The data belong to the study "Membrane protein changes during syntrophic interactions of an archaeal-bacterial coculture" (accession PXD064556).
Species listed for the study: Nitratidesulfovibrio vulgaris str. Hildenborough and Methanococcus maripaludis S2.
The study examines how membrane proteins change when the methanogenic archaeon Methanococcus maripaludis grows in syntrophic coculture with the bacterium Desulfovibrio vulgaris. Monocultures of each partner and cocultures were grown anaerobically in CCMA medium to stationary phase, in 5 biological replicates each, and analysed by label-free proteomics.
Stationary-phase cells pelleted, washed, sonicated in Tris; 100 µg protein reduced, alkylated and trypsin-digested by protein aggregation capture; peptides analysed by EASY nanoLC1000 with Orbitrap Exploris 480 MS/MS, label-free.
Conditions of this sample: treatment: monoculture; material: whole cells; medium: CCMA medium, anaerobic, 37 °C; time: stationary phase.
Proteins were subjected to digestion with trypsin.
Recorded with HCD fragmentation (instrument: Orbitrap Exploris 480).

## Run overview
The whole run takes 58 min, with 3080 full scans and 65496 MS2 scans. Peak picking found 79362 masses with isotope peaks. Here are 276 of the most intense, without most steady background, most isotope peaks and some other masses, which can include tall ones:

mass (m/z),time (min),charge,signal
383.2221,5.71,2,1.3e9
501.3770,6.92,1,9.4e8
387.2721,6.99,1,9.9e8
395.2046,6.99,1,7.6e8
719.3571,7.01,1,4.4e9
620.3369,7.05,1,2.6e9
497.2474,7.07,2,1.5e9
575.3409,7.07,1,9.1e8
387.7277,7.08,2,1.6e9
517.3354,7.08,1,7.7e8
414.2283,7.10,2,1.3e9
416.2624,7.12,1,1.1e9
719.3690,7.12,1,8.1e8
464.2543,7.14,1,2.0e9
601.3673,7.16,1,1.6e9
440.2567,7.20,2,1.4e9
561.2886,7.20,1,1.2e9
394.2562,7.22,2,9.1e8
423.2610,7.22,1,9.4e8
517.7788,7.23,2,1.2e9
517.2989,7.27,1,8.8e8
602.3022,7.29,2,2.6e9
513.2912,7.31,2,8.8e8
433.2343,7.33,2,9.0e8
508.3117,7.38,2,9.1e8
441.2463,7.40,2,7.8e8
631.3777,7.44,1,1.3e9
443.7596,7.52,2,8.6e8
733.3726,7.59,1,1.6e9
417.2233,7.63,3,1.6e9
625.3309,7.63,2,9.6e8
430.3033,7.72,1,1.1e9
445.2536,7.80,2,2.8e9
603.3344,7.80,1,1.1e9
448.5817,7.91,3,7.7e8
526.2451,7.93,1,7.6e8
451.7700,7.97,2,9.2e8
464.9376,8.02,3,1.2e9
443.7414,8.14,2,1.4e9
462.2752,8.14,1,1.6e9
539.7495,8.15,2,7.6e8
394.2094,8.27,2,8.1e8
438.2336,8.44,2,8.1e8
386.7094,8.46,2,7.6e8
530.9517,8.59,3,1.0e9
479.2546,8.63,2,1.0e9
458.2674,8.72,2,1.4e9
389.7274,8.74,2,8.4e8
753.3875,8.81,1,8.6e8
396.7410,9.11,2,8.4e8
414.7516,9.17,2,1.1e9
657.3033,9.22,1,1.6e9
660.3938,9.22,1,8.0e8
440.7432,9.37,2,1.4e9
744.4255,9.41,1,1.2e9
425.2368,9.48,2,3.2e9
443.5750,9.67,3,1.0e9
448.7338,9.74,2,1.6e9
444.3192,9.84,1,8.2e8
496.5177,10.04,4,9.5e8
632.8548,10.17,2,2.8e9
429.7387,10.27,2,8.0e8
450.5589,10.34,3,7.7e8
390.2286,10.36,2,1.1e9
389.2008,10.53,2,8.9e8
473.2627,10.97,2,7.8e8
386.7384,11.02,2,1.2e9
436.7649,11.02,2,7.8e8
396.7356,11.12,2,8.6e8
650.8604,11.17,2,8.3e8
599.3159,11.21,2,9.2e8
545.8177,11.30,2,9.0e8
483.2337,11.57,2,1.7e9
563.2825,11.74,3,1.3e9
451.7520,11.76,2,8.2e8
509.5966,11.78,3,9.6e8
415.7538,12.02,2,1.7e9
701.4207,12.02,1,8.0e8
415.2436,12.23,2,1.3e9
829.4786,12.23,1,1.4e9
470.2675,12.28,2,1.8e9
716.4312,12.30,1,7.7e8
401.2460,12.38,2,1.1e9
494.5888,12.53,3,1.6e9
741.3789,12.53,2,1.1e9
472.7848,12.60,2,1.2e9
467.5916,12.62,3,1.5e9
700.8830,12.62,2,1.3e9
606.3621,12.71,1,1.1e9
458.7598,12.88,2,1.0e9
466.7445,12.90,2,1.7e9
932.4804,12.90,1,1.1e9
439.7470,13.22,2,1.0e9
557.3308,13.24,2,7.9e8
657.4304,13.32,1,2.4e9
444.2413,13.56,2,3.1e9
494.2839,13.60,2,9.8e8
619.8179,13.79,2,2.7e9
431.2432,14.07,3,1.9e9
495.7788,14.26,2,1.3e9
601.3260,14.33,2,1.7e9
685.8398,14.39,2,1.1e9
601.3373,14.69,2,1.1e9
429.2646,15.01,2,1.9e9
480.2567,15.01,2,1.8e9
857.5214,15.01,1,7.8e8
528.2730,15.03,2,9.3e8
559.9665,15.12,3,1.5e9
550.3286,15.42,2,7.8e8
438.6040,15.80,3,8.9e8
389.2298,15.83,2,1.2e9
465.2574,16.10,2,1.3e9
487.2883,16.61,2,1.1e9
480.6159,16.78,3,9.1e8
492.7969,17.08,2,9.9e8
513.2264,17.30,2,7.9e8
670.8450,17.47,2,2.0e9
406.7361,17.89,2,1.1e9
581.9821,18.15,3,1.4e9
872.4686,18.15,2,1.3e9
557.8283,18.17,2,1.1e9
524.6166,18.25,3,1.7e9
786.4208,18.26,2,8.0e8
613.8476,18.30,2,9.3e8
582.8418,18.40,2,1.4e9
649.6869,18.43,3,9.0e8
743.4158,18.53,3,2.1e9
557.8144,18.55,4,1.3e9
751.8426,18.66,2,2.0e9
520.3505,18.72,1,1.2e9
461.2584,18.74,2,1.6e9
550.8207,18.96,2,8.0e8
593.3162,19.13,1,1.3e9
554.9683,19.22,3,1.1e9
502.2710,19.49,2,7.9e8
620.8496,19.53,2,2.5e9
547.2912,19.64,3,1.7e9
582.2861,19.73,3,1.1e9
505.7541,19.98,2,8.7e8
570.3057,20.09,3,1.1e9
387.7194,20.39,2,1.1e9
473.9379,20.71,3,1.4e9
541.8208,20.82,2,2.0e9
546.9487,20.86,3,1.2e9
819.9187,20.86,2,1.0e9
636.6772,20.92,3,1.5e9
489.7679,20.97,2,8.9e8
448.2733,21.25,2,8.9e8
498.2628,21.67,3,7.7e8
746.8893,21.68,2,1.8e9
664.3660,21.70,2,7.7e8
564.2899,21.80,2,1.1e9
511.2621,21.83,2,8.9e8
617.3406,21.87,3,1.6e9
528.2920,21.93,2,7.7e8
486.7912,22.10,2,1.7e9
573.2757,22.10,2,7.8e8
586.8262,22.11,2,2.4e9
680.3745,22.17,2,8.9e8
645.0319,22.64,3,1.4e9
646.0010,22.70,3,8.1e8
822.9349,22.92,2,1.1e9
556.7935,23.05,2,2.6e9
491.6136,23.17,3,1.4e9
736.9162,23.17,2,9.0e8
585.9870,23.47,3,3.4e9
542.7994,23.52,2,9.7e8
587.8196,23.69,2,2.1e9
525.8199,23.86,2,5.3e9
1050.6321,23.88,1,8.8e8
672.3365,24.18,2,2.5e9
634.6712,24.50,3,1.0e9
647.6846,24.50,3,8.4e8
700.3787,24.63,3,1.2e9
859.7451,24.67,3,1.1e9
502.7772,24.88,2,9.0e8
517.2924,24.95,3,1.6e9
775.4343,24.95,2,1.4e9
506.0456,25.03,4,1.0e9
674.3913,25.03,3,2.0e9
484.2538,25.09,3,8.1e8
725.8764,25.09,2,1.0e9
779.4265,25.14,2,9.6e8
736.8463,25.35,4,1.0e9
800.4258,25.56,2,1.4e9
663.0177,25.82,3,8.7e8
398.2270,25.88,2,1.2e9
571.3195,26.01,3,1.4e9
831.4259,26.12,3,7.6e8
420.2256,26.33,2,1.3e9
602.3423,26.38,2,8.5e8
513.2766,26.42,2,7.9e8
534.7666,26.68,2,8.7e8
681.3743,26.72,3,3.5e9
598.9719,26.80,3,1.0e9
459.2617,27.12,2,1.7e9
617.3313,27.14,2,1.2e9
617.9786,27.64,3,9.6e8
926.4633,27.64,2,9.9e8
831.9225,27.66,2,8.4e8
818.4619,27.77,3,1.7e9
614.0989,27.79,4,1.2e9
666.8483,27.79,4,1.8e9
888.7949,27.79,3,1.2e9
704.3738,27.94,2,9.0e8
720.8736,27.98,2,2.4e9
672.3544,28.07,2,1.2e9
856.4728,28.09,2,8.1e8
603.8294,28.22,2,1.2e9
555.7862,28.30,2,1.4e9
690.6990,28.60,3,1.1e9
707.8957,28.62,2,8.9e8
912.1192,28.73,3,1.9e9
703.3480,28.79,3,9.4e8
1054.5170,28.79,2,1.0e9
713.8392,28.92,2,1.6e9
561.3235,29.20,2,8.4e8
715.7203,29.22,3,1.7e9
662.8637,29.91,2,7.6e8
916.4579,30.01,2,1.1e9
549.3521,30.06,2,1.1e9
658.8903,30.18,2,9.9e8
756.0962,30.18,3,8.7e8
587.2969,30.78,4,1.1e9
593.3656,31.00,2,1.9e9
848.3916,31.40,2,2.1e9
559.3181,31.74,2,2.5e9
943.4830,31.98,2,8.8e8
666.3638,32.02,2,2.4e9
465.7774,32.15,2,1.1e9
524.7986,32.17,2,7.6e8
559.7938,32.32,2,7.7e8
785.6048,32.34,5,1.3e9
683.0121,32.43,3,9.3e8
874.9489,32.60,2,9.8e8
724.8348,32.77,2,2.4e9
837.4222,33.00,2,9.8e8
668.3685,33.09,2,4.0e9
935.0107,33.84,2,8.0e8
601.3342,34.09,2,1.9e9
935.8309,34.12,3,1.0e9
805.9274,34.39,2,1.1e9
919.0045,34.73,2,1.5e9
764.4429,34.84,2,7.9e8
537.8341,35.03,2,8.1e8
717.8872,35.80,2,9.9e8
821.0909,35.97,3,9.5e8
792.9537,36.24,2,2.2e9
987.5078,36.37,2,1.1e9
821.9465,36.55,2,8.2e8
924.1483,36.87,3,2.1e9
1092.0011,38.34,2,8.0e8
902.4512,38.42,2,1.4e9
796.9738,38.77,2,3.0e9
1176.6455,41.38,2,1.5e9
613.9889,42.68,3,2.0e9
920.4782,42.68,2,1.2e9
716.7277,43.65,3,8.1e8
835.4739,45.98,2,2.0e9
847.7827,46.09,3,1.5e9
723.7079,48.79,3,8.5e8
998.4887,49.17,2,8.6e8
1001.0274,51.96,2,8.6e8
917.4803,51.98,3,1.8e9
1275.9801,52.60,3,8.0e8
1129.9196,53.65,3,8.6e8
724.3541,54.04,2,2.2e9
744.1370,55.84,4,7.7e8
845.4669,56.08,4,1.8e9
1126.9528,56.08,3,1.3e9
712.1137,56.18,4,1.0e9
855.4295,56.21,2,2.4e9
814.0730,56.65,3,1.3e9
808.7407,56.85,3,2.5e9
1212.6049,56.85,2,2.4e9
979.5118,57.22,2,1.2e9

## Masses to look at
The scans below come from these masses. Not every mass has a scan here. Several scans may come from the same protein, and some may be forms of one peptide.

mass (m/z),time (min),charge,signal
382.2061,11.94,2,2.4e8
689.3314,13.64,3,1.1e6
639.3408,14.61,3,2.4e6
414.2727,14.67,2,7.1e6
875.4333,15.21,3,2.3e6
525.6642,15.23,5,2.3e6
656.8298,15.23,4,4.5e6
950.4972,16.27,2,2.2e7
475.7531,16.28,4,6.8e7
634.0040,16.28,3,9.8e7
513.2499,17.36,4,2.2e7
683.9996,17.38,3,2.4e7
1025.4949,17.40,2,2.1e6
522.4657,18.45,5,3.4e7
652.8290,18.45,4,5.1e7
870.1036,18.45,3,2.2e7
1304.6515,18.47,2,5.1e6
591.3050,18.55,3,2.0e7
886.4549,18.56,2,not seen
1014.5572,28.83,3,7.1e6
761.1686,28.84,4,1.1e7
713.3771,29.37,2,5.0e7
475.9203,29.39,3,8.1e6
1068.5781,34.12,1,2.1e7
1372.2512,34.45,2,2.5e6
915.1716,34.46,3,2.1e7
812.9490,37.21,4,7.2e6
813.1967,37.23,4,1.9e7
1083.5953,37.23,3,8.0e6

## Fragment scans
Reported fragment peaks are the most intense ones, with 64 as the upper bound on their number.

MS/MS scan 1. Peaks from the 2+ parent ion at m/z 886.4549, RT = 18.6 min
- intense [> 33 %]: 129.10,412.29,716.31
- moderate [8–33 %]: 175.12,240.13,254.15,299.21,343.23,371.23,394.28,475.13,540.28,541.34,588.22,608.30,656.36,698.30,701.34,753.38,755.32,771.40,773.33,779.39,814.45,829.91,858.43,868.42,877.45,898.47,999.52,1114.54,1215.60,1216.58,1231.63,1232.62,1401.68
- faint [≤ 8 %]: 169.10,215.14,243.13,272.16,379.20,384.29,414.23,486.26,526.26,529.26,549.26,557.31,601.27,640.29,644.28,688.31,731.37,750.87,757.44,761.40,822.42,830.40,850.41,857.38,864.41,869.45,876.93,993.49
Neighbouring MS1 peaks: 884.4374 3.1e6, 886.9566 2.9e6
Plausible peptides: {"LTGVWTDTHSEELKR": "99%"}
Peak assignments:
  175.12 y1 +R
  761.40 y6
  898.47 y7 +H
  999.52 y8 +T
  1114.54 y9 +D
  1215.60 y10 +T
  608.30 y10²⁺
  1401.68 y11 +W
  701.34 y11²⁺
  750.87 y12²⁺ +V
  779.39 y13²⁺ +G
  829.91 y14²⁺ +T
  215.14 b2 +LT
  272.16 b3 +G
  371.23 b4 +V
  557.31 b5 +W
  656.36 y5-H2O
  549.26 y9-NH3²⁺
  254.15 b3-H2O
  993.49 b9-H2O
  343.23 a4
  877.45 p-H2O²⁺

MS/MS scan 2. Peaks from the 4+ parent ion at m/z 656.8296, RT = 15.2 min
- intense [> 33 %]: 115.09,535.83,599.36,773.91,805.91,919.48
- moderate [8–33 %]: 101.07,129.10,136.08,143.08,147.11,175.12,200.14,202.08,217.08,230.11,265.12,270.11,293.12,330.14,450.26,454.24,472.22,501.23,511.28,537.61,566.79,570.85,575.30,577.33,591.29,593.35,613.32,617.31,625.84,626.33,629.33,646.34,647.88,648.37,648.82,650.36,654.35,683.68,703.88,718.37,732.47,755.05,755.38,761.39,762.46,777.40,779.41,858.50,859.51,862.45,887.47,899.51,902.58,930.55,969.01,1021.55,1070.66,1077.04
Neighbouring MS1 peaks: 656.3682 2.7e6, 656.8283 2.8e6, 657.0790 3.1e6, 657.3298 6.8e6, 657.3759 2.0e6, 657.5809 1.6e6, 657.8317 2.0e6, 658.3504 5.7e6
Plausible peptides: {"AASNQSEVNIGM(ox)VGHVDHGKTSLTR": "99%"}
Peak assignments:
  175.12 y1 +R
  577.33 y5
  762.46 y7 +GK
  899.51 y8 +H
  450.26 y8²⁺
  625.84 y11²⁺ +HVD
  654.35 y12²⁺ +G
  703.88 y13²⁺ +V
  777.40 y14²⁺ +M(ox)
  805.91 y15²⁺ +G
  537.61 y15³⁺
  862.45 y16²⁺ +I
  575.30 y16³⁺
  919.48 y17²⁺ +N
  613.32 y17³⁺
  969.01 y18²⁺ +V
  646.34 y18³⁺
  1077.04 y20²⁺ +SE
  718.37 y20³⁺
  143.08 b2 +AA
  230.11 b3 +S
  472.22 b5 +NQ
  773.91 y15-CH4SO²⁺
  887.47 y17-CH4SO²⁺
  115.09 a2
  202.08 int. SN
  217.08 int. SE
  330.14 int. SNQ
  101.07 imm. Q

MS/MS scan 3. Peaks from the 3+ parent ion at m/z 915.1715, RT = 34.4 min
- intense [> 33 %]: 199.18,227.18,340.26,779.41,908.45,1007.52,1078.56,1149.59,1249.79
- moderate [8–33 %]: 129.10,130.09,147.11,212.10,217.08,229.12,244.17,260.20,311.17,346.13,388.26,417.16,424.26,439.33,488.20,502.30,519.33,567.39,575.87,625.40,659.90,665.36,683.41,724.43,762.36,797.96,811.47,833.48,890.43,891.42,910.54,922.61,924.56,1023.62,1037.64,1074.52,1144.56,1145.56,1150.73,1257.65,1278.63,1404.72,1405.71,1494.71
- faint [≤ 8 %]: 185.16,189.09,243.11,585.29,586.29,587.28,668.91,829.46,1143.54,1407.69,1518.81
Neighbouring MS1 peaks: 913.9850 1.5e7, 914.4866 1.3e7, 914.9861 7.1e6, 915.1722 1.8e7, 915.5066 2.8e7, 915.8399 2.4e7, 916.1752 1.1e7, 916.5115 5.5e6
Plausible peptides: {"IIIVQNKIDLVSEEAAVENYNQIK": "99%"}
Peak assignments:
  147.11 y1 +K
  260.20 y2 +I
  388.26 y3 +Q
  502.30 y4 +N
  665.36 y5 +Y
  779.41 y6 +N
  908.45 y7 +E
  1007.52 y8 +V
  1078.56 y9 +A
  1149.59 y10 +A
  1278.63 y11 +E
  1407.69 y12 +E
  1494.71 y13 +S
  227.18 b2 +II
  340.26 b3 +I
  439.33 b4 +V
  567.39 b5 +Q
  922.61 b8 +NKI
  1037.64 b9 +D
  519.33 b9²⁺
  1150.73 b10 +L
  575.87 b10²⁺
  1249.79 b11 +V
  625.40 b11²⁺
  668.91 b12²⁺ +S
  797.96 b14²⁺ +EE
  833.48 b15²⁺ +A
  129.10 y1-H2O
  130.09 y1-NH3
  891.42 y7-NH3
  659.90 b12-H2O²⁺
  724.43 b13-H2O²⁺
  199.18 a2
  189.09 int. SE-CO
  217.08 int. SE
  229.12 int. ID
  243.11 int. QN
  346.13 int. SEE
  417.16 int. SEEA

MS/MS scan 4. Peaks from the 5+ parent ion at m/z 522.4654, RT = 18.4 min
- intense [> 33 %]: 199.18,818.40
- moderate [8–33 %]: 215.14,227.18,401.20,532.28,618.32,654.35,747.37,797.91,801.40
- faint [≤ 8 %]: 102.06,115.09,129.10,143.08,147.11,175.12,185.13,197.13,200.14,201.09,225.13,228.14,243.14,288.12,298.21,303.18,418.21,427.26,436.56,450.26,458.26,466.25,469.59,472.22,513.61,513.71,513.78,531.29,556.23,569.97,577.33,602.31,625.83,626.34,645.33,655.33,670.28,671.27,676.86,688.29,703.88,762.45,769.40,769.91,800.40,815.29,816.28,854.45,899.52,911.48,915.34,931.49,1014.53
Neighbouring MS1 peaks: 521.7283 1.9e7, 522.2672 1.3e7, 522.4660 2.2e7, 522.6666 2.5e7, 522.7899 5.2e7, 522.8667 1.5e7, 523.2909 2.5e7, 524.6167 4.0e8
Compared with scan 2, this peptide measures about 16.00 Da lighter. Shared peaks include that scan's y1, y5, y7, y8, y8²⁺, y11²⁺, y12²⁺ and y13²⁺. Moved by the same mass, divided by the ion's charge: that scan's y14²⁺ to 769.40, y15²⁺ to 797.91, y15³⁺ to 532.28, y16²⁺ to 854.45, y16³⁺ to 569.97.
Plausible peptides: {"AASNQSEVNIGMVGHVDHGKTSLTR": "99%"}
Peak assignments:
  175.12 y1 +R
  577.33 y5
  762.45 y7 +GK
  899.52 y8 +H
  450.26 y8²⁺
  1014.53 y9 +D
  625.83 y11²⁺ +HV
  654.35 y12²⁺ +G
  436.56 y12³⁺
  703.88 y13²⁺ +V
  469.59 y13³⁺
  769.40 y14²⁺ +M
  797.91 y15²⁺ +G
  532.28 y15³⁺
  854.45 y16²⁺ +I
  569.97 y16³⁺
  911.48 y17²⁺ +N
  143.08 b2 +AA
  472.22 b5 +SNQ
  688.29 b7 +SE
  670.28 b7-H2O
  671.27 b7-NH3
  115.09 a2
  102.06 imm. E
  626.34 y11²⁺ M+1
  769.91 y14²⁺ M+1
Further peaks fit a co-eluting peptide: LIAESIDGAR [z=2] - b2 227.18, b3 298.21, y3 303.18, y4 418.21, b4 427.26, y5 531.29, y6 618.32, y7 747.37, y8 818.40, y9 931.49

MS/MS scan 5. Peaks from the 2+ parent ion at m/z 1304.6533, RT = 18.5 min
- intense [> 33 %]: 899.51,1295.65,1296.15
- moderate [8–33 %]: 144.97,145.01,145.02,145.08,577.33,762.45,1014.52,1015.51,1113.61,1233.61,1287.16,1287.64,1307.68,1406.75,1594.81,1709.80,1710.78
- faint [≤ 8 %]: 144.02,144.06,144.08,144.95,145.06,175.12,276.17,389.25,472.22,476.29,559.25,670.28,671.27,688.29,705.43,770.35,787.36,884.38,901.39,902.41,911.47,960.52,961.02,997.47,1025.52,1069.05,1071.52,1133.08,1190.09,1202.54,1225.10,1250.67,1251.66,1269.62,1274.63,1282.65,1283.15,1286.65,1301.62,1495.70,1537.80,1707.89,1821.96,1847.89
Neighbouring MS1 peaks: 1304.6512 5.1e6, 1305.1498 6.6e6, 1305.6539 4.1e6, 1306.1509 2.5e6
Same neutral mass as scan 4, in a different charge state and at about the same time. Recurring here: that scan's b5, b7, y1, y5, y7, y8, y9 and y17²⁺.
Plausible peptides: {"AASNQSEVNIGMVGHVDHGKTSLTR": "99%"}
Peak assignments:
  175.12 y1 +R
  276.17 y2 +T
  389.25 y3 +L
  476.29 y4 +S
  577.33 y5 +T
  705.43 y6 +K
  762.45 y7 +G
  899.51 y8 +H
  1014.52 y9 +D
  1113.61 y10 +V
  1250.67 y11 +H
  1307.68 y12 +G
  1406.75 y13 +V
  1537.80 y14 +M
  1594.81 y15 +G
  1707.89 y16 +I
  1821.96 y17 +N
  911.47 y17²⁺
  961.02 y18²⁺ +V
  1025.52 y19²⁺ +E
  1069.05 y20²⁺ +S
  1133.08 y21²⁺ +Q
  1190.09 y22²⁺ +N
  1233.61 y23²⁺ +S
  472.22 b5
  559.25 b6 +S
  688.29 b7 +E
  787.36 b8 +V
  901.39 b9 +N
  1071.52 b11 +IG
  1202.54 b12 +M
  1301.62 b13 +V
  1495.70 b15 +GH
  1709.80 b17 +VD
  1225.10 y23-NH3²⁺
  670.28 b7-H2O
  671.27 b7-NH3
  770.35 b8-NH3
  884.38 b9-NH3
  997.47 b10-NH3
  1295.65 p-H2O²⁺
  1296.15 p-NH3²⁺

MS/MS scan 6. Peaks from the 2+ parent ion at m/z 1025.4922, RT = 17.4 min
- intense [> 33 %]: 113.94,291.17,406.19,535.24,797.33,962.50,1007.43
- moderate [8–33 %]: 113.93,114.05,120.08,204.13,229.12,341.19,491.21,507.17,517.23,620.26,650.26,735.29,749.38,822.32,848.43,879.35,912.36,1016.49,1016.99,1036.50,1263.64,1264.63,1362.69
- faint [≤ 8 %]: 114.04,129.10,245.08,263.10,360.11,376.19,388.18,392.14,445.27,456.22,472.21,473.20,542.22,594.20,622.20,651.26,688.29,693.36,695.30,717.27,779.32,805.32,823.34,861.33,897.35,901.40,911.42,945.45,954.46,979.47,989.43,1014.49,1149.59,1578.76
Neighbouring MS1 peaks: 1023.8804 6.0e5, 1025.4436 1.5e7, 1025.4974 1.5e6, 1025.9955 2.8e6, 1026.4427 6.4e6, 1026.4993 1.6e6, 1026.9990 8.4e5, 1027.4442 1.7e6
Compared with scan 4, the neutral mass is about 558.32 Da lighter. Shared peaks include that scan's b5 and b7. Moved by the same mass: scan 4's y8 to 341.19 (y3 here), y9 to 456.22 (y4 here).
Plausible peptides: {"AASNQSEVNIGMVGHVDHGK": "99%"}
Peak assignments:
  204.13 y2 +GK
  341.19 y3 +H
  456.22 y4 +D
  749.38 y7 +GHV
  848.43 y8 +V
  979.47 y9 +M
  1036.50 y10 +G
  1149.59 y11 +I
  1263.64 y12 +N
  1362.69 y13 +V
  1578.76 y15 +SE
  954.46 y18²⁺ +SNQ
  472.21 b5
  688.29 b7 +SE
  901.40 b9 +VN
  1014.49 b10 +I
  129.10 y1-H2O
  945.45 y18-H2O²⁺
  542.22 b6-NH3
  1016.49 p-H2O²⁺
  1016.99 p-NH3²⁺

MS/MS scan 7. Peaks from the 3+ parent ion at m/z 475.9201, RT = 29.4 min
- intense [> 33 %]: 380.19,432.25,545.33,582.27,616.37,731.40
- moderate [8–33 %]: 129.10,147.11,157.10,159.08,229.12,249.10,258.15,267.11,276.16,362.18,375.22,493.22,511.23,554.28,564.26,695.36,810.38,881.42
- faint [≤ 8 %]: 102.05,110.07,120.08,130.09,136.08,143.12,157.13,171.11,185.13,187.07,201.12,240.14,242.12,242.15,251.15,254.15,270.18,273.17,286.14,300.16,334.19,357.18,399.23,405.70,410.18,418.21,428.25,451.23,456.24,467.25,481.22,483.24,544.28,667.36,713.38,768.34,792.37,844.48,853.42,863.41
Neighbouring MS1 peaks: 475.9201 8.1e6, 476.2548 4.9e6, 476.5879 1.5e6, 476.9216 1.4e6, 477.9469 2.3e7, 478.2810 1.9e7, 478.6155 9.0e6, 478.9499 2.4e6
Plausible peptides: {"EHLMALDALGVEK": "99%"}
Peak assignments:
  147.11 y1 +K
  276.16 y2 +E
  375.22 y3 +V
  432.25 y4 +G
  545.33 y5 +L
  273.17 y5²⁺
  616.37 y6 +A
  731.40 y7 +D
  844.48 y8 +L
  267.11 b2 +EH
  380.19 b3 +L
  511.23 b4 +M
  582.27 b5 +A
  695.36 b6 +L
  810.38 b7 +D
  405.70 b7²⁺
  881.42 b8 +A
  129.10 y1-H2O
  130.09 y1-NH3
  258.15 y2-H2O
  713.38 y7-H2O
  249.10 b2-H2O
  362.18 b3-H2O
  493.22 b4-H2O
  564.26 b5-H2O
  792.37 b7-H2O
  863.41 b8-H2O
  102.05 a1
  483.24 a4
  554.28 a5
  667.36 a6
  853.42 a8
  143.12 int. LG-CO
  157.10 int. GV
  157.13 int. AL-CO
  159.08 int. DA-CO
  171.11 int. LG
  185.13 int. AL
  187.07 int. DA
  201.12 int. LD-CO
  229.12 int. LD
  242.15 int. ALG
  251.15 int. HL
  270.18 int. LGV
  286.14 int. GVE
  300.16 int. ALD
  357.18 int. DALG
  399.23 int. LGVE
  110.07 imm. H

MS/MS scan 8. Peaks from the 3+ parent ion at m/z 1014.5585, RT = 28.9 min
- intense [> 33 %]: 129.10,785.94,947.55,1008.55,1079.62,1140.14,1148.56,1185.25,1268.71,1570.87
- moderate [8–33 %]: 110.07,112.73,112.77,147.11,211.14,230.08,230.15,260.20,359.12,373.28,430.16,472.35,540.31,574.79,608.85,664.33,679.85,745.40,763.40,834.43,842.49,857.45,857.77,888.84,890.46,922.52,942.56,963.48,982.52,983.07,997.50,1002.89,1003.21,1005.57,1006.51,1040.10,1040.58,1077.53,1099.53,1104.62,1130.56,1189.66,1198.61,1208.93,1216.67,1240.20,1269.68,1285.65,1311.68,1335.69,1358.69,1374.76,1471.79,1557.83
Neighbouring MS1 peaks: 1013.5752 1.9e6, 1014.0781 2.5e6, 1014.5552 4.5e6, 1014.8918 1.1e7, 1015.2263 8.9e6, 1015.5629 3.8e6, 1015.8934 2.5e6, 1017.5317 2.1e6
Plausible peptides: {"EFTKGTVAENAPIIPVSAHHGANLDVLLK": "99%"}
Peak assignments:
  147.11 y1 +K
  260.20 y2 +L
  373.28 y3 +L
  472.35 y4 +V
  942.56 y9
  1079.62 y10 +H
  540.31 y10²⁺
  1216.67 y11 +H
  608.85 y11²⁺
  1374.76 y13 +SA
  1570.87 y15 +PV
  785.94 y15²⁺
  842.49 y16²⁺ +I
  947.55 y18²⁺ +PI
  983.07 y19²⁺ +A
  1040.10 y20²⁺ +N
  1104.62 y21²⁺ +E
  1140.14 y22²⁺ +A
  1189.66 y23²⁺ +V
  1240.20 y24²⁺ +T
  1268.71 y25²⁺ +G
  888.84 y26³⁺ +K
  922.52 y27³⁺ +T
  664.33 b6
  763.40 b7 +V
  834.43 b8 +A
  963.48 b9 +E
  1077.53 b10 +N
  1148.56 b11 +A
  574.79 b11²⁺
  1358.69 b13 +PI
  679.85 b13²⁺
  1471.79 b14 +I
  1285.65 b25²⁺
  129.10 y1-H2O
  745.40 b7-H2O
  1130.56 b11-H2O
  1008.55 p-H2O³⁺
  211.14 int. PI
  230.15 int. TK
  110.07 imm. H

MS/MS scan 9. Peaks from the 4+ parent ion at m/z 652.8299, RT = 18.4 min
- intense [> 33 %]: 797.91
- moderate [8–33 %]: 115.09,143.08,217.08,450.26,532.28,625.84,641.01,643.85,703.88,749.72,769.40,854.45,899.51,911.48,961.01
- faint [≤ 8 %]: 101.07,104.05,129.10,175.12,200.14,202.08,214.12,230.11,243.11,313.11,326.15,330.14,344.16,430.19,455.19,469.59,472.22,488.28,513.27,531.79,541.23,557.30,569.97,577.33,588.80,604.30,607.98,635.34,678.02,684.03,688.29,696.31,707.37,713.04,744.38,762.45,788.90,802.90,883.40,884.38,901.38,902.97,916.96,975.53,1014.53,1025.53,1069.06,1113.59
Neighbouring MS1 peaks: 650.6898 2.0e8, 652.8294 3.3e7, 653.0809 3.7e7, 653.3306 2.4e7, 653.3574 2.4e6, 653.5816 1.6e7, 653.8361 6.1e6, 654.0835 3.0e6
The same neutral mass as scan 4, in a different charge state and at about the same time. Recurring here: scan 4's y13²⁺, y13³⁺, y14²⁺, y15²⁺, y15³⁺, y16²⁺, y16³⁺ and y17²⁺.
Plausible peptides: {"AASNQSEVNIGMVGHVDHGKTSLTR": "99%"}
Peak assignments:
  175.12 y1 +R
  577.33 y5
  762.45 y7 +GK
  899.51 y8 +H
  450.26 y8²⁺
  1014.53 y9 +D
  1113.59 y10 +V
  557.30 y10²⁺
  625.84 y11²⁺ +H
  703.88 y13²⁺ +VG
  469.59 y13³⁺
  769.40 y14²⁺ +M
  513.27 y14³⁺
  797.91 y15²⁺ +G
  532.28 y15³⁺
  854.45 y16²⁺ +I
  569.97 y16³⁺
  911.48 y17²⁺ +N
  607.98 y17³⁺
  961.01 y18²⁺ +V
  641.01 y18³⁺
  1025.53 y19²⁺ +E
  684.03 y19³⁺
  1069.06 y20²⁺ +S
  713.04 y20³⁺
  143.08 b2 +AA
  230.11 b3 +S
  344.16 b4 +N
  472.22 b5 +Q
  688.29 b7 +SE
  788.90 y15-H2O²⁺
  902.97 y17-NH3²⁺
  326.15 b4-H2O
  455.19 b5-NH3
  541.23 b6-H2O
  883.40 b9-H2O
  884.38 b9-NH3
  115.09 a2
  202.08 int. SN
  214.12 int. VN
  217.08 int. SE
  243.11 int. NQ
  330.14 int. SNQ
  430.19 int. SEVN
  101.07 imm. Q
  104.05 imm. M

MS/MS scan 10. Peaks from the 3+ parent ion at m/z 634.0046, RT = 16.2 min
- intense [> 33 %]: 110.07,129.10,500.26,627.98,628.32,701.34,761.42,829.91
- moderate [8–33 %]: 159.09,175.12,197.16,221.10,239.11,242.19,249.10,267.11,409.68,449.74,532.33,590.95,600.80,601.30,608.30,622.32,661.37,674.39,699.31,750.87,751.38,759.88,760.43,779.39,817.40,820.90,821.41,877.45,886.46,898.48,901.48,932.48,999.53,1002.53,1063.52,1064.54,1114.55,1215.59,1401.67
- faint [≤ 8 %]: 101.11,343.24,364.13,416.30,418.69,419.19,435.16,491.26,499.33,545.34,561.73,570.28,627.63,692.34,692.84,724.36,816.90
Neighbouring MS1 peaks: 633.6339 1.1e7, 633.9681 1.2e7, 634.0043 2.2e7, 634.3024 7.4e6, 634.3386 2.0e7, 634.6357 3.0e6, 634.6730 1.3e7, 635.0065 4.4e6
Against scan 1, the neutral mass is about 128.10 Da heavier. Recurring here: scan 1's y9, y10, y10²⁺, y11, y11²⁺, y12²⁺, y13²⁺ and y14²⁺. Shifted by that mass: that scan's b2 to 343.24 (b3 here), b4 to 499.33 (b5 here).
Plausible peptides: {"KLTGVWTDTHSEELKR": "99%"}
Peak assignments:
  175.12 y1 +R
  416.30 y3 +LK
  545.34 y4 +E
  674.39 y5 +E
  761.42 y6 +S
  898.48 y7 +H
  449.74 y7²⁺
  999.53 y8 +T
  500.26 y8²⁺
  1114.55 y9 +D
  1215.59 y10 +T
  608.30 y10²⁺
  1401.67 y11 +W
  701.34 y11²⁺
  750.87 y12²⁺ +V
  779.39 y13²⁺ +G
  829.91 y14²⁺ +T
  886.46 y15²⁺ +L
  242.19 b2 +KL
  343.24 b3 +T
  499.33 b5 +GV
  901.48 b8 +WTD
  1002.53 b9 +T
  491.26 y8-H2O²⁺
  692.34 y11-H2O²⁺
  820.90 y14-H2O²⁺
  877.45 y15-H2O²⁺
  101.11 a1
  628.32 p-NH3³⁺
  221.10 int. TH-H2O
  239.11 int. TH
  110.07 imm. H
  159.09 imm. W
  692.84 y11-H2O²⁺ M+1
  751.38 y12²⁺ M+1
Further peaks fit a co-eluting peptide: EHDAFVHMGDVEGATRK [z=3] - b2 267.11, b6 699.31, y7 760.43, y9 932.48, y10 1063.52

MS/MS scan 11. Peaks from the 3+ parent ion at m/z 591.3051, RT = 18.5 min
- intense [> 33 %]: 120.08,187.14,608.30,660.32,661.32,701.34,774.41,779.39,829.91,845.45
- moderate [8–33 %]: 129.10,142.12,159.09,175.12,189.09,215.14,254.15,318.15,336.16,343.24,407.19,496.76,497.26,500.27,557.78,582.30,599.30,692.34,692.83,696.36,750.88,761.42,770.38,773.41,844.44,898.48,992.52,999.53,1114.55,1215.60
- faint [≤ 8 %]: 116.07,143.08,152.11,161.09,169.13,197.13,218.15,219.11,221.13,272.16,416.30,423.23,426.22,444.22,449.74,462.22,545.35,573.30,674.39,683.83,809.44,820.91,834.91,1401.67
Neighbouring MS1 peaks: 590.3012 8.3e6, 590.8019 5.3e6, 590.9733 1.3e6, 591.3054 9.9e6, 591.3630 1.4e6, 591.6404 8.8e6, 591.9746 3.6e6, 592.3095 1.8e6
Same neutral mass as scan 1, in a different charge state and at about the same time. Shared peaks include scan 1's y9, y10, y10²⁺, y11, y11²⁺, y12²⁺, y13²⁺ and y14²⁺.
Plausible peptides: {"LTGVWTDTHSEELKR": "99%"}
Peak assignments:
  175.12 y1 +R
  416.30 y3 +LK
  545.35 y4 +E
  674.39 y5 +E
  761.42 y6 +S
  898.48 y7 +H
  449.74 y7²⁺
  999.53 y8 +T
  500.27 y8²⁺
  1114.55 y9 +D
  557.78 y9²⁺
  1215.60 y10 +T
  608.30 y10²⁺
  1401.67 y11 +W
  701.34 y11²⁺
  750.88 y12²⁺ +V
  779.39 y13²⁺ +G
  829.91 y14²⁺ +T
  215.14 b2 +LT
  272.16 b3 +G
  599.30 y10-H2O²⁺
  692.34 y11-H2O²⁺
  692.83 y11-NH3²⁺
  770.38 y13-H2O²⁺
  820.91 y14-H2O²⁺
  197.13 b2-H2O
  254.15 b3-H2O
  187.14 a2
  444.22 int. TGVW
  159.09 imm. W
Further peaks fit a co-eluting peptide: STFALYANHR [z=2] - b2 189.09, b3 336.16, b4 407.19, y3 426.22, y4 497.26, y5 660.32, y6 773.41, y7 844.44

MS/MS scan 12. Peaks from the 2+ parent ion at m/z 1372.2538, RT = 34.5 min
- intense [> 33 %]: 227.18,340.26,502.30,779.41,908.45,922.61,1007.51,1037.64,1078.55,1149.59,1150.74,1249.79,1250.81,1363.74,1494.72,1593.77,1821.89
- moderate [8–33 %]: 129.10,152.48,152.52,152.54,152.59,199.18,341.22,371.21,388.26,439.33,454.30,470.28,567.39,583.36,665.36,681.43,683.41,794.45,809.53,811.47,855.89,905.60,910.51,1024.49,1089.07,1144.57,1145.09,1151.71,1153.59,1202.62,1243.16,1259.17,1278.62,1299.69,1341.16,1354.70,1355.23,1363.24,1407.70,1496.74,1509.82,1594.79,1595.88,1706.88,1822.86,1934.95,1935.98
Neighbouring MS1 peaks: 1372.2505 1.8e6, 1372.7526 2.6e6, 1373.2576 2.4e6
Same neutral mass as scan 3, in a different charge state and at about the same time. The peaks in common include that scan's y5, y6, y7, y8, y9, y10, y11 and y13.
Plausible peptides: {"IIIVQNKIDLVSEEAAVENYNQIK": "99%"}
Peak assignments:
  388.26 y3 +QIK
  502.30 y4 +N
  665.36 y5 +Y
  779.41 y6 +N
  908.45 y7 +E
  1007.51 y8 +V
  1078.55 y9 +A
  1149.59 y10 +A
  1278.62 y11 +E
  1494.72 y13 +SE
  1593.77 y14 +V
  1706.88 y15 +L
  1821.89 y16 +D
  1089.07 y19²⁺ +NKI
  1202.62 y21²⁺ +VQ
  1259.17 y22²⁺ +I
  227.18 b2 +II
  340.26 b3 +I
  439.33 b4 +V
  567.39 b5 +Q
  681.43 b6 +N
  809.53 b7 +K
  922.61 b8 +I
  1037.64 b9 +D
  1150.74 b10 +L
  1249.79 b11 +V
  129.10 y1-H2O
  1144.57 y20-NH3²⁺
  905.60 b8-NH3
  199.18 a2
  1363.24 p-H2O²⁺
  1363.74 p-NH3²⁺
  341.22 int. IVQ
  371.21 int. QNK
  454.30 int. IIVQ
  470.28 int. VQNK

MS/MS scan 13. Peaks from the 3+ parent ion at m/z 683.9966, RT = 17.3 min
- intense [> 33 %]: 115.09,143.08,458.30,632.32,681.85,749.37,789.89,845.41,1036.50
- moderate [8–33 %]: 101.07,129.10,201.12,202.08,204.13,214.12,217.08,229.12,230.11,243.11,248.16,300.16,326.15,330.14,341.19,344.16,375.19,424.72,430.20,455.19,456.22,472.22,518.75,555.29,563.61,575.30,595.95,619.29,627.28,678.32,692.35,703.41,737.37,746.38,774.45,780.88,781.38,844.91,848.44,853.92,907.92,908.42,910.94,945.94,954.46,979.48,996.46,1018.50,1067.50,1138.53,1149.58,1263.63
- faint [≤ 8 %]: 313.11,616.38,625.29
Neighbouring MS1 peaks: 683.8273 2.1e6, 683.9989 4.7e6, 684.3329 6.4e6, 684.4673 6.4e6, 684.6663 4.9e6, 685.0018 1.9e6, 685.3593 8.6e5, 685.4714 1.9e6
The same neutral mass as scan 6, in a different charge state and at about the same time. Shared peaks include scan 6's y4, y7, y8, y9, y10, y11, y12 and y18²⁺.
Plausible peptides: {"AASNQSEVNIGMVGHVDHGK": "99%"}
Peak assignments:
  204.13 y2 +GK
  341.19 y3 +H
  456.22 y4 +D
  555.29 y5 +V
  692.35 y6 +H
  749.37 y7 +G
  375.19 y7²⁺
  848.44 y8 +V
  424.72 y8²⁺
  979.48 y9 +M
  1036.50 y10 +G
  518.75 y10²⁺
  1149.58 y11 +I
  575.30 y11²⁺
  1263.63 y12 +N
  632.32 y12²⁺
  681.85 y13²⁺ +V
  746.38 y14²⁺ +E
  789.89 y15²⁺ +S
  853.92 y16²⁺ +Q
  910.94 y17²⁺ +N
  954.46 y18²⁺ +S
  143.08 b2 +AA
  230.11 b3 +S
  344.16 b4 +N
  472.22 b5 +Q
  129.10 y1-H2O
  1018.50 y10-H2O
  737.37 y14-H2O²⁺
  780.88 y15-H2O²⁺
  781.38 y15-NH3²⁺
  844.91 y16-H2O²⁺
  845.41 y16-NH3²⁺
  945.94 y18-NH3²⁺
  326.15 b4-H2O
  455.19 b5-NH3
  115.09 a2
  678.32 p-NH3³⁺
  201.12 int. EV-CO
  202.08 int. SN
  214.12 int. VN
  217.08 int. SE
  229.12 int. EV
  243.11 int. NQ
  330.14 int. SNQ
  430.20 int. SEVN
  101.07 imm. Q

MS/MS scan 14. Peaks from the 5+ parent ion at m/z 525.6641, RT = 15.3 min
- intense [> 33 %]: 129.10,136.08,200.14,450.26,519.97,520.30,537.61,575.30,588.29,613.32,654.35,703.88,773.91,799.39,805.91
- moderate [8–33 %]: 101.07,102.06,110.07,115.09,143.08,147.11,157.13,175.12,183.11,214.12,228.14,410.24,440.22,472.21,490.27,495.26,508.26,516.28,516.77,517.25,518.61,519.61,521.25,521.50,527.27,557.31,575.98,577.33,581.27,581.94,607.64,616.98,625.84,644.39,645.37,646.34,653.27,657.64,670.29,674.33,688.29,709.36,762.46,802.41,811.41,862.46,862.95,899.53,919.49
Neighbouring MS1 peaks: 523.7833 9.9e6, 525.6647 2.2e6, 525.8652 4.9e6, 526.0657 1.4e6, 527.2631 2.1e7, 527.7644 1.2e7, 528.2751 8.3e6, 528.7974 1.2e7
The same neutral mass as scan 2, in a different charge state and at about the same time. Recurring here: scan 2's y13²⁺, y15²⁺, y15³⁺, y16²⁺, y16³⁺, y17²⁺, y17³⁺ and y18³⁺.
Plausible peptides: {"AASNQSEVNIGM(ox)VGHVDHGKTSLTR": "99%"}
Peak assignments:
  175.12 y1 +R
  577.33 y5
  762.46 y7 +GK
  450.26 y8²⁺ +H
  557.31 y10²⁺ +VD
  625.84 y11²⁺ +H
  654.35 y12²⁺ +G
  703.88 y13²⁺ +V
  518.61 y14³⁺ +M(ox)
  805.91 y15²⁺ +G
  537.61 y15³⁺
  862.46 y16²⁺ +I
  575.30 y16³⁺
  919.49 y17²⁺ +N
  613.32 y17³⁺
  646.34 y18³⁺ +V
  143.08 b2 +AA
  472.21 b5 +SNQ
  688.29 b7 +SE
  773.91 y15-CH4SO²⁺
  670.29 b7-H2O
  115.09 a2
  200.14 int. NI-CO
  214.12 int. VN
  228.14 int. NI
  101.07 imm. Q
  102.06 imm. E
  110.07 imm. H

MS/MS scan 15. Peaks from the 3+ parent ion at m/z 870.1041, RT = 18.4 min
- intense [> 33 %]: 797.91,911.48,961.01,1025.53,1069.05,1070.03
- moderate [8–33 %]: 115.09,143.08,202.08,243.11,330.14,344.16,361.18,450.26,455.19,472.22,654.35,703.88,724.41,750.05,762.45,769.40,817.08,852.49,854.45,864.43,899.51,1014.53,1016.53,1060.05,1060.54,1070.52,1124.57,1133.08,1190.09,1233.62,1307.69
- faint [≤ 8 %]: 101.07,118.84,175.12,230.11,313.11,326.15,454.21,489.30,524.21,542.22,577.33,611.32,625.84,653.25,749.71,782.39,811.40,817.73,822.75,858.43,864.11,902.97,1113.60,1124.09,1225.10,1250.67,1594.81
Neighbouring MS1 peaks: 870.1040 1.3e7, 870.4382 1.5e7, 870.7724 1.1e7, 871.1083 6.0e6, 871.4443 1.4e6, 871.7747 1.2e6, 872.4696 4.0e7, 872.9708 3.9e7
The same neutral mass as scan 9, at another charge and at about the same time. Recurring here: scan 9's y13²⁺, y14²⁺, y15²⁺, y16²⁺, y17²⁺, y18²⁺, y19²⁺ and y20²⁺.
Plausible peptides: {"AASNQSEVNIGMVGHVDHGKTSLTR": "99%"}
Peak assignments:
  175.12 y1 +R
  577.33 y5
  762.45 y7 +GK
  899.51 y8 +H
  450.26 y8²⁺
  1014.53 y9 +D
  1113.60 y10 +V
  1250.67 y11 +H
  625.84 y11²⁺
  1307.69 y12 +G
  654.35 y12²⁺
  703.88 y13²⁺ +V
  769.40 y14²⁺ +M
  1594.81 y15 +G
  797.91 y15²⁺
  854.45 y16²⁺ +I
  911.48 y17²⁺ +N
  961.01 y18²⁺ +V
  1025.53 y19²⁺ +E
  1069.05 y20²⁺ +S
  1133.08 y21²⁺ +Q
  1190.09 y22²⁺ +N
  1233.62 y23²⁺ +S
  822.75 y23³⁺
  143.08 b2 +AA
  230.11 b3 +S
  344.16 b4 +N
  472.22 b5 +Q
  902.97 y17-NH3²⁺
  1016.53 y19-H2O²⁺
  1060.05 y20-H2O²⁺
  1060.54 y20-NH3²⁺
  1124.57 y21-NH3²⁺
  1225.10 y23-NH3²⁺
  326.15 b4-H2O
  454.21 b5-H2O
  455.19 b5-NH3
  542.22 b6-NH3
  115.09 a2
  864.11 p-H2O³⁺
  864.43 p-NH3³⁺
  202.08 int. SN
  243.11 int. NQ
  330.14 int. SNQ
  101.07 imm. Q

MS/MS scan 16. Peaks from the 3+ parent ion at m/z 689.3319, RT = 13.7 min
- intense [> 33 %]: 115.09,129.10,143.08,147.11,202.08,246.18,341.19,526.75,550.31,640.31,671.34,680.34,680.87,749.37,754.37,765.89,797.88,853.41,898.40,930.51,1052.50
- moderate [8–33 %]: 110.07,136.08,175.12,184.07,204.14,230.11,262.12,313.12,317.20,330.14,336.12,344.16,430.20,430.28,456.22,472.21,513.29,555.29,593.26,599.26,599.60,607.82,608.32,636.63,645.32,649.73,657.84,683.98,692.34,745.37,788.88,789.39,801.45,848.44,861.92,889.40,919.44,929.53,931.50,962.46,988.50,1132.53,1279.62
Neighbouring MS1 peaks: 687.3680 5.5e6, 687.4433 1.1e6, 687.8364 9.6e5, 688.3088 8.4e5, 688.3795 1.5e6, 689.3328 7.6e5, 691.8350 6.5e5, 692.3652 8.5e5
Relative to scan 6, the neutral mass is about 16.00 Da heavier. The peaks in common include that scan's b5, y2, y3, y4, y7 and y8. Moved by the same mass, divided by the ion's charge: scan 6's y10 to 1052.50, y12 to 1279.62, y18²⁺ to 962.46.
Plausible peptides: {"AASNQSEVNIGM(ox)VGHVDHGK": "99%"}
Peak assignments:
  147.11 y1 +K
  204.14 y2 +G
  341.19 y3 +H
  456.22 y4 +D
  555.29 y5 +V
  692.34 y6 +H
  749.37 y7 +G
  848.44 y8 +V
  1052.50 y10 +GM(ox)
  526.75 y10²⁺
  1279.62 y12 +NI
  640.31 y12²⁺
  754.37 y14²⁺ +EV
  797.88 y15²⁺ +S
  861.92 y16²⁺ +Q
  962.46 y18²⁺ +SN
  143.08 b2 +AA
  230.11 b3 +S
  344.16 b4 +N
  472.21 b5 +Q
  129.10 y1-H2O
  988.50 y10-CH4SO
  608.32 y12-CH4SO²⁺
  745.37 y14-H2O²⁺
  765.89 y15-CH4SO²⁺
  788.88 y15-H2O²⁺
  853.41 y16-NH3²⁺
  115.09 a2
  184.07 int. SN-H2O
  202.08 int. SN
  330.14 int. SNQ
  110.07 imm. H
  789.39 y15-H2O²⁺ M+1

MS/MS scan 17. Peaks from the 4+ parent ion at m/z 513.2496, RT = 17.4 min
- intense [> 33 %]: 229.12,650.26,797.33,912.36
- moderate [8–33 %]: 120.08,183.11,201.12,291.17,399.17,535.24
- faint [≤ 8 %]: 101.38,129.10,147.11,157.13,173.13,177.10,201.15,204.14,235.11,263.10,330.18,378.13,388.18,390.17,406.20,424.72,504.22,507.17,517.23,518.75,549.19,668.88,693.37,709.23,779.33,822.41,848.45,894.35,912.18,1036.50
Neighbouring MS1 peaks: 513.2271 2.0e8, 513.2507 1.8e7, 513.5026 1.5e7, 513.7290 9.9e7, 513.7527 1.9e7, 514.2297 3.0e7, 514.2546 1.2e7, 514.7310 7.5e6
The same neutral mass as scan 6, at another charge and at about the same time. Recurring here: scan 6's y2, y8 and y10.
Plausible peptides: {"AASNQSEVNIGMVGHVDHGK": "60%"}
Peak assignments:
  147.11 y1 +K
  204.14 y2 +G
  848.45 y8
  424.72 y8²⁺
  1036.50 y10 +GM
  518.75 y10²⁺
  129.10 y1-H2O
Further peaks fit a co-eluting peptide: LDFDEDSGK [z=2] - b2 229.12, y3 291.17, y4 406.20, y5 535.24, y6 650.26, y7 797.33, y8 912.36

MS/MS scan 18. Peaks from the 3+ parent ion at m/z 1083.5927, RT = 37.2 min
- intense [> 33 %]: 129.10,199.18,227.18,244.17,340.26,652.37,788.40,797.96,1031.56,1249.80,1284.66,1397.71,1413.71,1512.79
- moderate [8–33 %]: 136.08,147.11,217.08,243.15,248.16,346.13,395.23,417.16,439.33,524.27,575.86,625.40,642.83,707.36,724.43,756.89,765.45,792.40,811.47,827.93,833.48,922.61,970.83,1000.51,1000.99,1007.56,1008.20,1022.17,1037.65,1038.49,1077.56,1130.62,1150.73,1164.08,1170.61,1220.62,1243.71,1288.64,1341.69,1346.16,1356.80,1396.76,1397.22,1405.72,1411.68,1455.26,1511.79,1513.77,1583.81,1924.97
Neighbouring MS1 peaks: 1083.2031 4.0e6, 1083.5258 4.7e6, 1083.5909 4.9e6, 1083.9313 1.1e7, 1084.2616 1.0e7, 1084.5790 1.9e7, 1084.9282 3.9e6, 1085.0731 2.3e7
Compared with scan 12, this peptide measures about 505.26 Da heavier. Shared peaks include scan 12's b2, b3, b4, b8, b9, b10 and b11. Moved by the same mass: scan 12's y4 to 1007.56 (y8 here), y5 to 1170.61 (y9 here), y6 to 1284.66 (y10 here), y7 to 1413.71 (y11 here), y8 to 1512.79 (y12 here).
Plausible peptides: {"IIIVQNKIDLVSEEAAVENYNQIKEFTK": "99%"}
Peak assignments:
  147.11 y1 +K
  248.16 y2 +T
  395.23 y3 +F
  524.27 y4 +E
  652.37 y5 +K
  765.45 y6 +I
  1007.56 y8 +NQ
  1170.61 y9 +Y
  1284.66 y10 +N
  642.83 y10²⁺
  1413.71 y11 +E
  707.36 y11²⁺
  1512.79 y12 +V
  756.89 y12²⁺
  1583.81 y13 +A
  827.93 y14²⁺ +A
  1164.08 y20²⁺
  1220.62 y21²⁺ +I
  1341.69 y23²⁺ +NK
  1405.72 y24²⁺ +Q
  1455.26 y25²⁺ +V
  1511.79 y26²⁺ +I
  1008.20 y26³⁺
  227.18 b2 +II
  340.26 b3 +I
  439.33 b4 +V
  922.61 b8
  1037.65 b9 +D
  1150.73 b10 +L
  575.86 b10²⁺
  1249.80 b11 +V
  625.40 b11²⁺
  797.96 b14²⁺ +SEE
  833.48 b15²⁺ +A
  129.10 y1-H2O
  1397.22 y24-NH3²⁺
  724.43 b13-H2O²⁺
  1031.56 b19-NH3²⁺
  199.18 a2
  217.08 int. SE
  243.15 int. NK
  346.13 int. SEE
  417.16 int. SEEA
  136.08 imm. Y
  1397.71 y24-NH3²⁺ M+1
Further peaks fit a co-eluting peptide: AYTFDDVLLVPNKSFVDPK [z=2] - y2 244.17, y10 1130.62, y11 1243.71, y12 1356.80, b17 1924.97

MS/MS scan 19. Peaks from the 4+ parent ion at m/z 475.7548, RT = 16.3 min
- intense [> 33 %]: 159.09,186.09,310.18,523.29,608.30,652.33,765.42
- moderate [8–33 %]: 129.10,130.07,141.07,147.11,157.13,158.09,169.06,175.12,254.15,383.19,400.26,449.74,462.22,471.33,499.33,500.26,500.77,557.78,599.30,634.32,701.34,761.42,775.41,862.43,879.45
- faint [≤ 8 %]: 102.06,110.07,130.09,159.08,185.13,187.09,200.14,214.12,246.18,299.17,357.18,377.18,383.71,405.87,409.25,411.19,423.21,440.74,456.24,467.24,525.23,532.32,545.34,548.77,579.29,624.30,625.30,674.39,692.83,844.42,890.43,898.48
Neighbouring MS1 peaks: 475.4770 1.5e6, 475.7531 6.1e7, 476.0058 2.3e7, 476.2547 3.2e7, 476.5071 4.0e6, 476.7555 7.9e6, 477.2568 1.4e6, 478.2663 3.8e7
The same neutral mass as scan 10, in a different charge state and at about the same time. Shared peaks include that scan's y1, y4, y5, y6, y7, y7²⁺, y10²⁺ and y11²⁺.
Plausible peptides: {"KLTGVWTDTHSEELKR": "99%"}
Peak assignments:
  175.12 y1 +R
  545.34 y4 +ELK
  674.39 y5 +E
  761.42 y6 +S
  898.48 y7 +H
  449.74 y7²⁺
  557.78 y9²⁺ +DT
  608.30 y10²⁺ +T
  405.87 y10³⁺
  701.34 y11²⁺ +W
  400.26 b4
  499.33 b5 +V
  158.09 y1-NH3
  200.14 y3-NH3²⁺
  440.74 y7-H2O²⁺
  548.77 y9-H2O²⁺
  599.30 y10-H2O²⁺
  692.83 y11-NH3²⁺
  471.33 a5
  102.06 imm. E
  110.07 imm. H
  159.09 imm. W
Further peaks fit a co-eluting peptide: ANLENVYK [z=2] - y1 147.11, b2 186.09, b3 299.17, y2 310.18, y3 409.25, y4 523.29, y5 652.33, y6 765.42, y7 879.45

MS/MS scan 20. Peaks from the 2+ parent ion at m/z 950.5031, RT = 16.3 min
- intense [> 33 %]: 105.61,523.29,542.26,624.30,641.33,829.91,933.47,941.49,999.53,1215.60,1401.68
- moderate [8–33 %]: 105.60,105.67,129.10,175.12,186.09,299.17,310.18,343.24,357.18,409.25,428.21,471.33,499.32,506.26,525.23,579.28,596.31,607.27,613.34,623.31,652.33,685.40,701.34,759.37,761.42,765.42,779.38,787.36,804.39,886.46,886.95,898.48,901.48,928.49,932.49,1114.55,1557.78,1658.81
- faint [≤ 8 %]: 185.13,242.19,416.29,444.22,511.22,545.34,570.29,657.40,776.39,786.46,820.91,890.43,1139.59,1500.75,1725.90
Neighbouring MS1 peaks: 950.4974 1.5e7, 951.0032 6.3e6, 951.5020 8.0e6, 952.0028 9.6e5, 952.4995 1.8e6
The same neutral mass as scan 10, in a different charge state and at about the same time. Recurring here: that scan's y8, y9, y10, y11, y11²⁺, y13²⁺, y14²⁺ and y15²⁺.
Plausible peptides: {"KLTGVWTDTHSEELKR": "99%"}
Peak assignments:
  175.12 y1 +R
  416.29 y3 +LK
  545.34 y4 +E
  761.42 y6 +SE
  898.48 y7 +H
  999.53 y8 +T
  1114.55 y9 +D
  1215.60 y10 +T
  1401.68 y11 +W
  701.34 y11²⁺
  1500.75 y12 +V
  1557.78 y13 +G
  779.38 y13²⁺
  1658.81 y14 +T
  829.91 y14²⁺
  886.46 y15²⁺ +L
  242.19 b2 +KL
  343.24 b3 +T
  499.32 b5 +GV
  685.40 b6 +W
  786.46 b7 +T
  901.48 b8 +D
  1139.59 b10 +TH
  570.29 b10²⁺
  1725.90 b15
  820.91 y14-H2O²⁺
  471.33 a5
  657.40 a6
  941.49 p-H2O²⁺
  444.22 int. TGVW

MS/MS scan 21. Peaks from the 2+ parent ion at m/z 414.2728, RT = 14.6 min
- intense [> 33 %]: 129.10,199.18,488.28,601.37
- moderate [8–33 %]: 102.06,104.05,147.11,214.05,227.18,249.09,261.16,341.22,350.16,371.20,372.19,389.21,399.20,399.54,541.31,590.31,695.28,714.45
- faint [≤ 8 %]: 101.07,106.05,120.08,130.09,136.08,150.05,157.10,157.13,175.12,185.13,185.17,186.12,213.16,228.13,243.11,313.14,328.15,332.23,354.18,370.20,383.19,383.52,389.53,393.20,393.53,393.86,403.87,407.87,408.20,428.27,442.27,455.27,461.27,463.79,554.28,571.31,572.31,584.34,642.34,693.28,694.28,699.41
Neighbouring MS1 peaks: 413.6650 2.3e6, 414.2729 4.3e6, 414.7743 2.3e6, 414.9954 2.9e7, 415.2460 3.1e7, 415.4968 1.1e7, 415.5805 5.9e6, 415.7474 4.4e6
Plausible peptides: {"IIIVQNK": "50%", "ILIVQNK": "50%"}
I/L variants: identical fragment masses.
Peak assignments (first sequence):
  147.11 y1 +K
  261.16 y2 +N
  389.21 y3 +Q
  488.28 y4 +V
  601.37 y5 +I
  714.45 y6 +I
  227.18 b2 +II
  129.10 y1-H2O
  130.09 y1-NH3
  371.20 y3-H2O
  372.19 y3-NH3
  584.34 y5-NH3
  199.18 a2
  185.17 int. IV-CO
  213.16 int. IV
  228.13 int. VQ
  243.11 int. QN
  341.22 int. IVQ
  101.07 imm. Q
Further peaks fit a co-eluting peptide: KAEEIKLAAIEEGKK [z=4] - y3 332.23, y4 461.27, b5 571.31, y5 590.31

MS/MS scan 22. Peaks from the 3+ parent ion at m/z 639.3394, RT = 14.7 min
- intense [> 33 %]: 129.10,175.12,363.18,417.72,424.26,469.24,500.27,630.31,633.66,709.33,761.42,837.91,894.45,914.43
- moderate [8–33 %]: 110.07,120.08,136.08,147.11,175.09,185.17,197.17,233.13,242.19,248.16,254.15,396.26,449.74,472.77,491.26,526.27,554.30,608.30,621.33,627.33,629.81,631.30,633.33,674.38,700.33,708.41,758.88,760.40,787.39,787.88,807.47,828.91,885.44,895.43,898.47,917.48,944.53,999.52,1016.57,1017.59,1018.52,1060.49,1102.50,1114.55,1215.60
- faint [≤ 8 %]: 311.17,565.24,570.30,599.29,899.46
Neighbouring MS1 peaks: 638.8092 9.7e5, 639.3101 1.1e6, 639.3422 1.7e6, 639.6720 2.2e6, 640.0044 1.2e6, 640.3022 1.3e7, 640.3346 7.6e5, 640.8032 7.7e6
Against scan 10, the neutral mass is about 16.00 Da heavier. The peaks in common include that scan's y6, y7, y7²⁺, y8, y8²⁺, y9, y10 and y10²⁺. Shifted by that mass, divided by the ion's charge: scan 10's b8 to 917.48, b9 to 1018.52, y11²⁺ to 709.33, y12²⁺ to 758.88, y13²⁺ to 787.39.
Plausible peptides: {"KLTGVW(ox)TDTHSEELKR": "90%"}
Peak assignments:
  175.12 y1 +R
  674.38 y5
  761.42 y6 +S
  898.47 y7 +H
  449.74 y7²⁺
  999.52 y8 +T
  500.27 y8²⁺
  1114.55 y9 +D
  1215.60 y10 +T
  608.30 y10²⁺
  709.33 y11²⁺ +W(ox)
  758.88 y12²⁺ +V
  787.39 y13²⁺ +G
  837.91 y14²⁺ +T
  894.45 y15²⁺ +L
  242.19 b2 +KL
  917.48 b8
  1018.52 b9 +T
  491.26 y8-H2O²⁺
  599.29 y10-H2O²⁺
  700.33 y11-H2O²⁺
  828.91 y14-H2O²⁺
  885.44 y15-H2O²⁺
  899.46 b8-H2O
  633.33 p-H2O³⁺
  633.66 p-NH3³⁺
  110.07 imm. H

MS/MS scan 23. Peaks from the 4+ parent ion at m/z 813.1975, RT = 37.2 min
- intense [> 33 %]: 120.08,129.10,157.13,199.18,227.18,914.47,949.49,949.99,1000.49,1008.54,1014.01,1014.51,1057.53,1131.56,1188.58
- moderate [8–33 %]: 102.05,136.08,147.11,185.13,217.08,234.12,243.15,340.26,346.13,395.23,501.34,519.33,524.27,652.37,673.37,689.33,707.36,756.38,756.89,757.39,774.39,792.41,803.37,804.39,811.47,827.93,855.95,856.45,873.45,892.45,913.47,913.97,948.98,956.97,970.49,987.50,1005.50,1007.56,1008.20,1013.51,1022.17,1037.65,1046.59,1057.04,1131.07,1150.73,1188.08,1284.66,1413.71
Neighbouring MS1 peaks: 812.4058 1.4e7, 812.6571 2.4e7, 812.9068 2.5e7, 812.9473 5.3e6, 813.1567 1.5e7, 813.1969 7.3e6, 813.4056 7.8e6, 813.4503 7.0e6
Plausible peptides: {"IIIVQNKIDLVSEEAAVENYNQIKEFTK isolated at M+1": "99%"}
Peak assignments:
  147.11 y1 +K
  395.23 y3 +FT
  524.27 y4 +E
  652.37 y5 +K
  1007.56 y8 +NQI
  1284.66 y10 +NY
  1413.71 y11 +E
  707.36 y11²⁺
  756.89 y12²⁺ +V
  792.41 y13²⁺ +A
  827.93 y14²⁺ +A
  892.45 y15²⁺ +E
  956.97 y16²⁺ +E
  1000.49 y17²⁺ +S
  1008.20 y26³⁺
  227.18 b2 +II
  340.26 b3 +I
  1037.65 b9
  519.33 b9²⁺
  1150.73 b10 +L
  129.10 y1-H2O
  199.18 a2
  346.13 int. SEE
  102.05 imm. E
  120.08 imm. F
  136.08 imm. Y
  1008.54 y26³⁺ M+1

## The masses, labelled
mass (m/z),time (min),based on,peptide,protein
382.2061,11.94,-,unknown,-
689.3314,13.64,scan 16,AASNQSEVNIGM(ox)VGHVDHGK,eif2g
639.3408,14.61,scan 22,KLTGVW(ox)TDTHSEELKR,eif2g
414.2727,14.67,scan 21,IIIVQNK (I or L uncertain),eif2g
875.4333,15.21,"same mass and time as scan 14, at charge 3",AASNQSEVNIGM(ox)VGHVDHGKTSLTR,eif2g
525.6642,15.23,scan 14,AASNQSEVNIGM(ox)VGHVDHGKTSLTR,eif2g
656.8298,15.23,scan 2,AASNQSEVNIGM(ox)VGHVDHGKTSLTR,eif2g
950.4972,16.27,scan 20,KLTGVWTDTHSEELKR,eif2g
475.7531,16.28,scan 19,KLTGVWTDTHSEELKR,eif2g
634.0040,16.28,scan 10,KLTGVWTDTHSEELKR,eif2g
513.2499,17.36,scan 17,AASNQSEVNIGMVGHVDHGK (uncertain),"eif2g, if the peptide is right"
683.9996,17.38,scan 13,AASNQSEVNIGMVGHVDHGK,eif2g
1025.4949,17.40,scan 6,AASNQSEVNIGMVGHVDHGK,eif2g
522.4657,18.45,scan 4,AASNQSEVNIGMVGHVDHGKTSLTR,eif2g
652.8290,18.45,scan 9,AASNQSEVNIGMVGHVDHGKTSLTR,eif2g
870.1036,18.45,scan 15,AASNQSEVNIGMVGHVDHGKTSLTR,eif2g
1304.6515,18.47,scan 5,AASNQSEVNIGMVGHVDHGKTSLTR,eif2g
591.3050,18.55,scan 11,LTGVWTDTHSEELKR,eif2g
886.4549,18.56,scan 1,LTGVWTDTHSEELKR,eif2g
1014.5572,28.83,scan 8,EFTKGTVAENAPIIPVSAHHGANLDVLLK,eif2g
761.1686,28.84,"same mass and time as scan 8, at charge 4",EFTKGTVAENAPIIPVSAHHGANLDVLLK,eif2g
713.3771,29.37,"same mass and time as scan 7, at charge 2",EHLMALDALGVEK,eif2g
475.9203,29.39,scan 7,EHLMALDALGVEK,eif2g
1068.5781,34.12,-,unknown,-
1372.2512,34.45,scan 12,IIIVQNKIDLVSEEAAVENYNQIK,eif2g
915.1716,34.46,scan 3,IIIVQNKIDLVSEEAAVENYNQIK,eif2g
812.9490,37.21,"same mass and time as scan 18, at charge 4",IIIVQNKIDLVSEEAAVENYNQIKEFTK,eif2g
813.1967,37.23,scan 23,IIIVQNKIDLVSEEAAVENYNQIKEFTK isolated at M+1,eif2g
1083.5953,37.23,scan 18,IIIVQNKIDLVSEEAAVENYNQIKEFTK,eif2g

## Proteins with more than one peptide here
- Scans 1, 2, 3, 4, 5, 6, 7, 8, 9, 10, 11, 12, 13, 14, 15, 16, 18, 19, 20, 21, 22 and 23: 9 peptides of Translation initiation factor 2 subunit gamma (eif2g, Q6LXY6). These scans cover residues 2-42 and 128-193 of its 410 residues. Scan 17 may belong here too.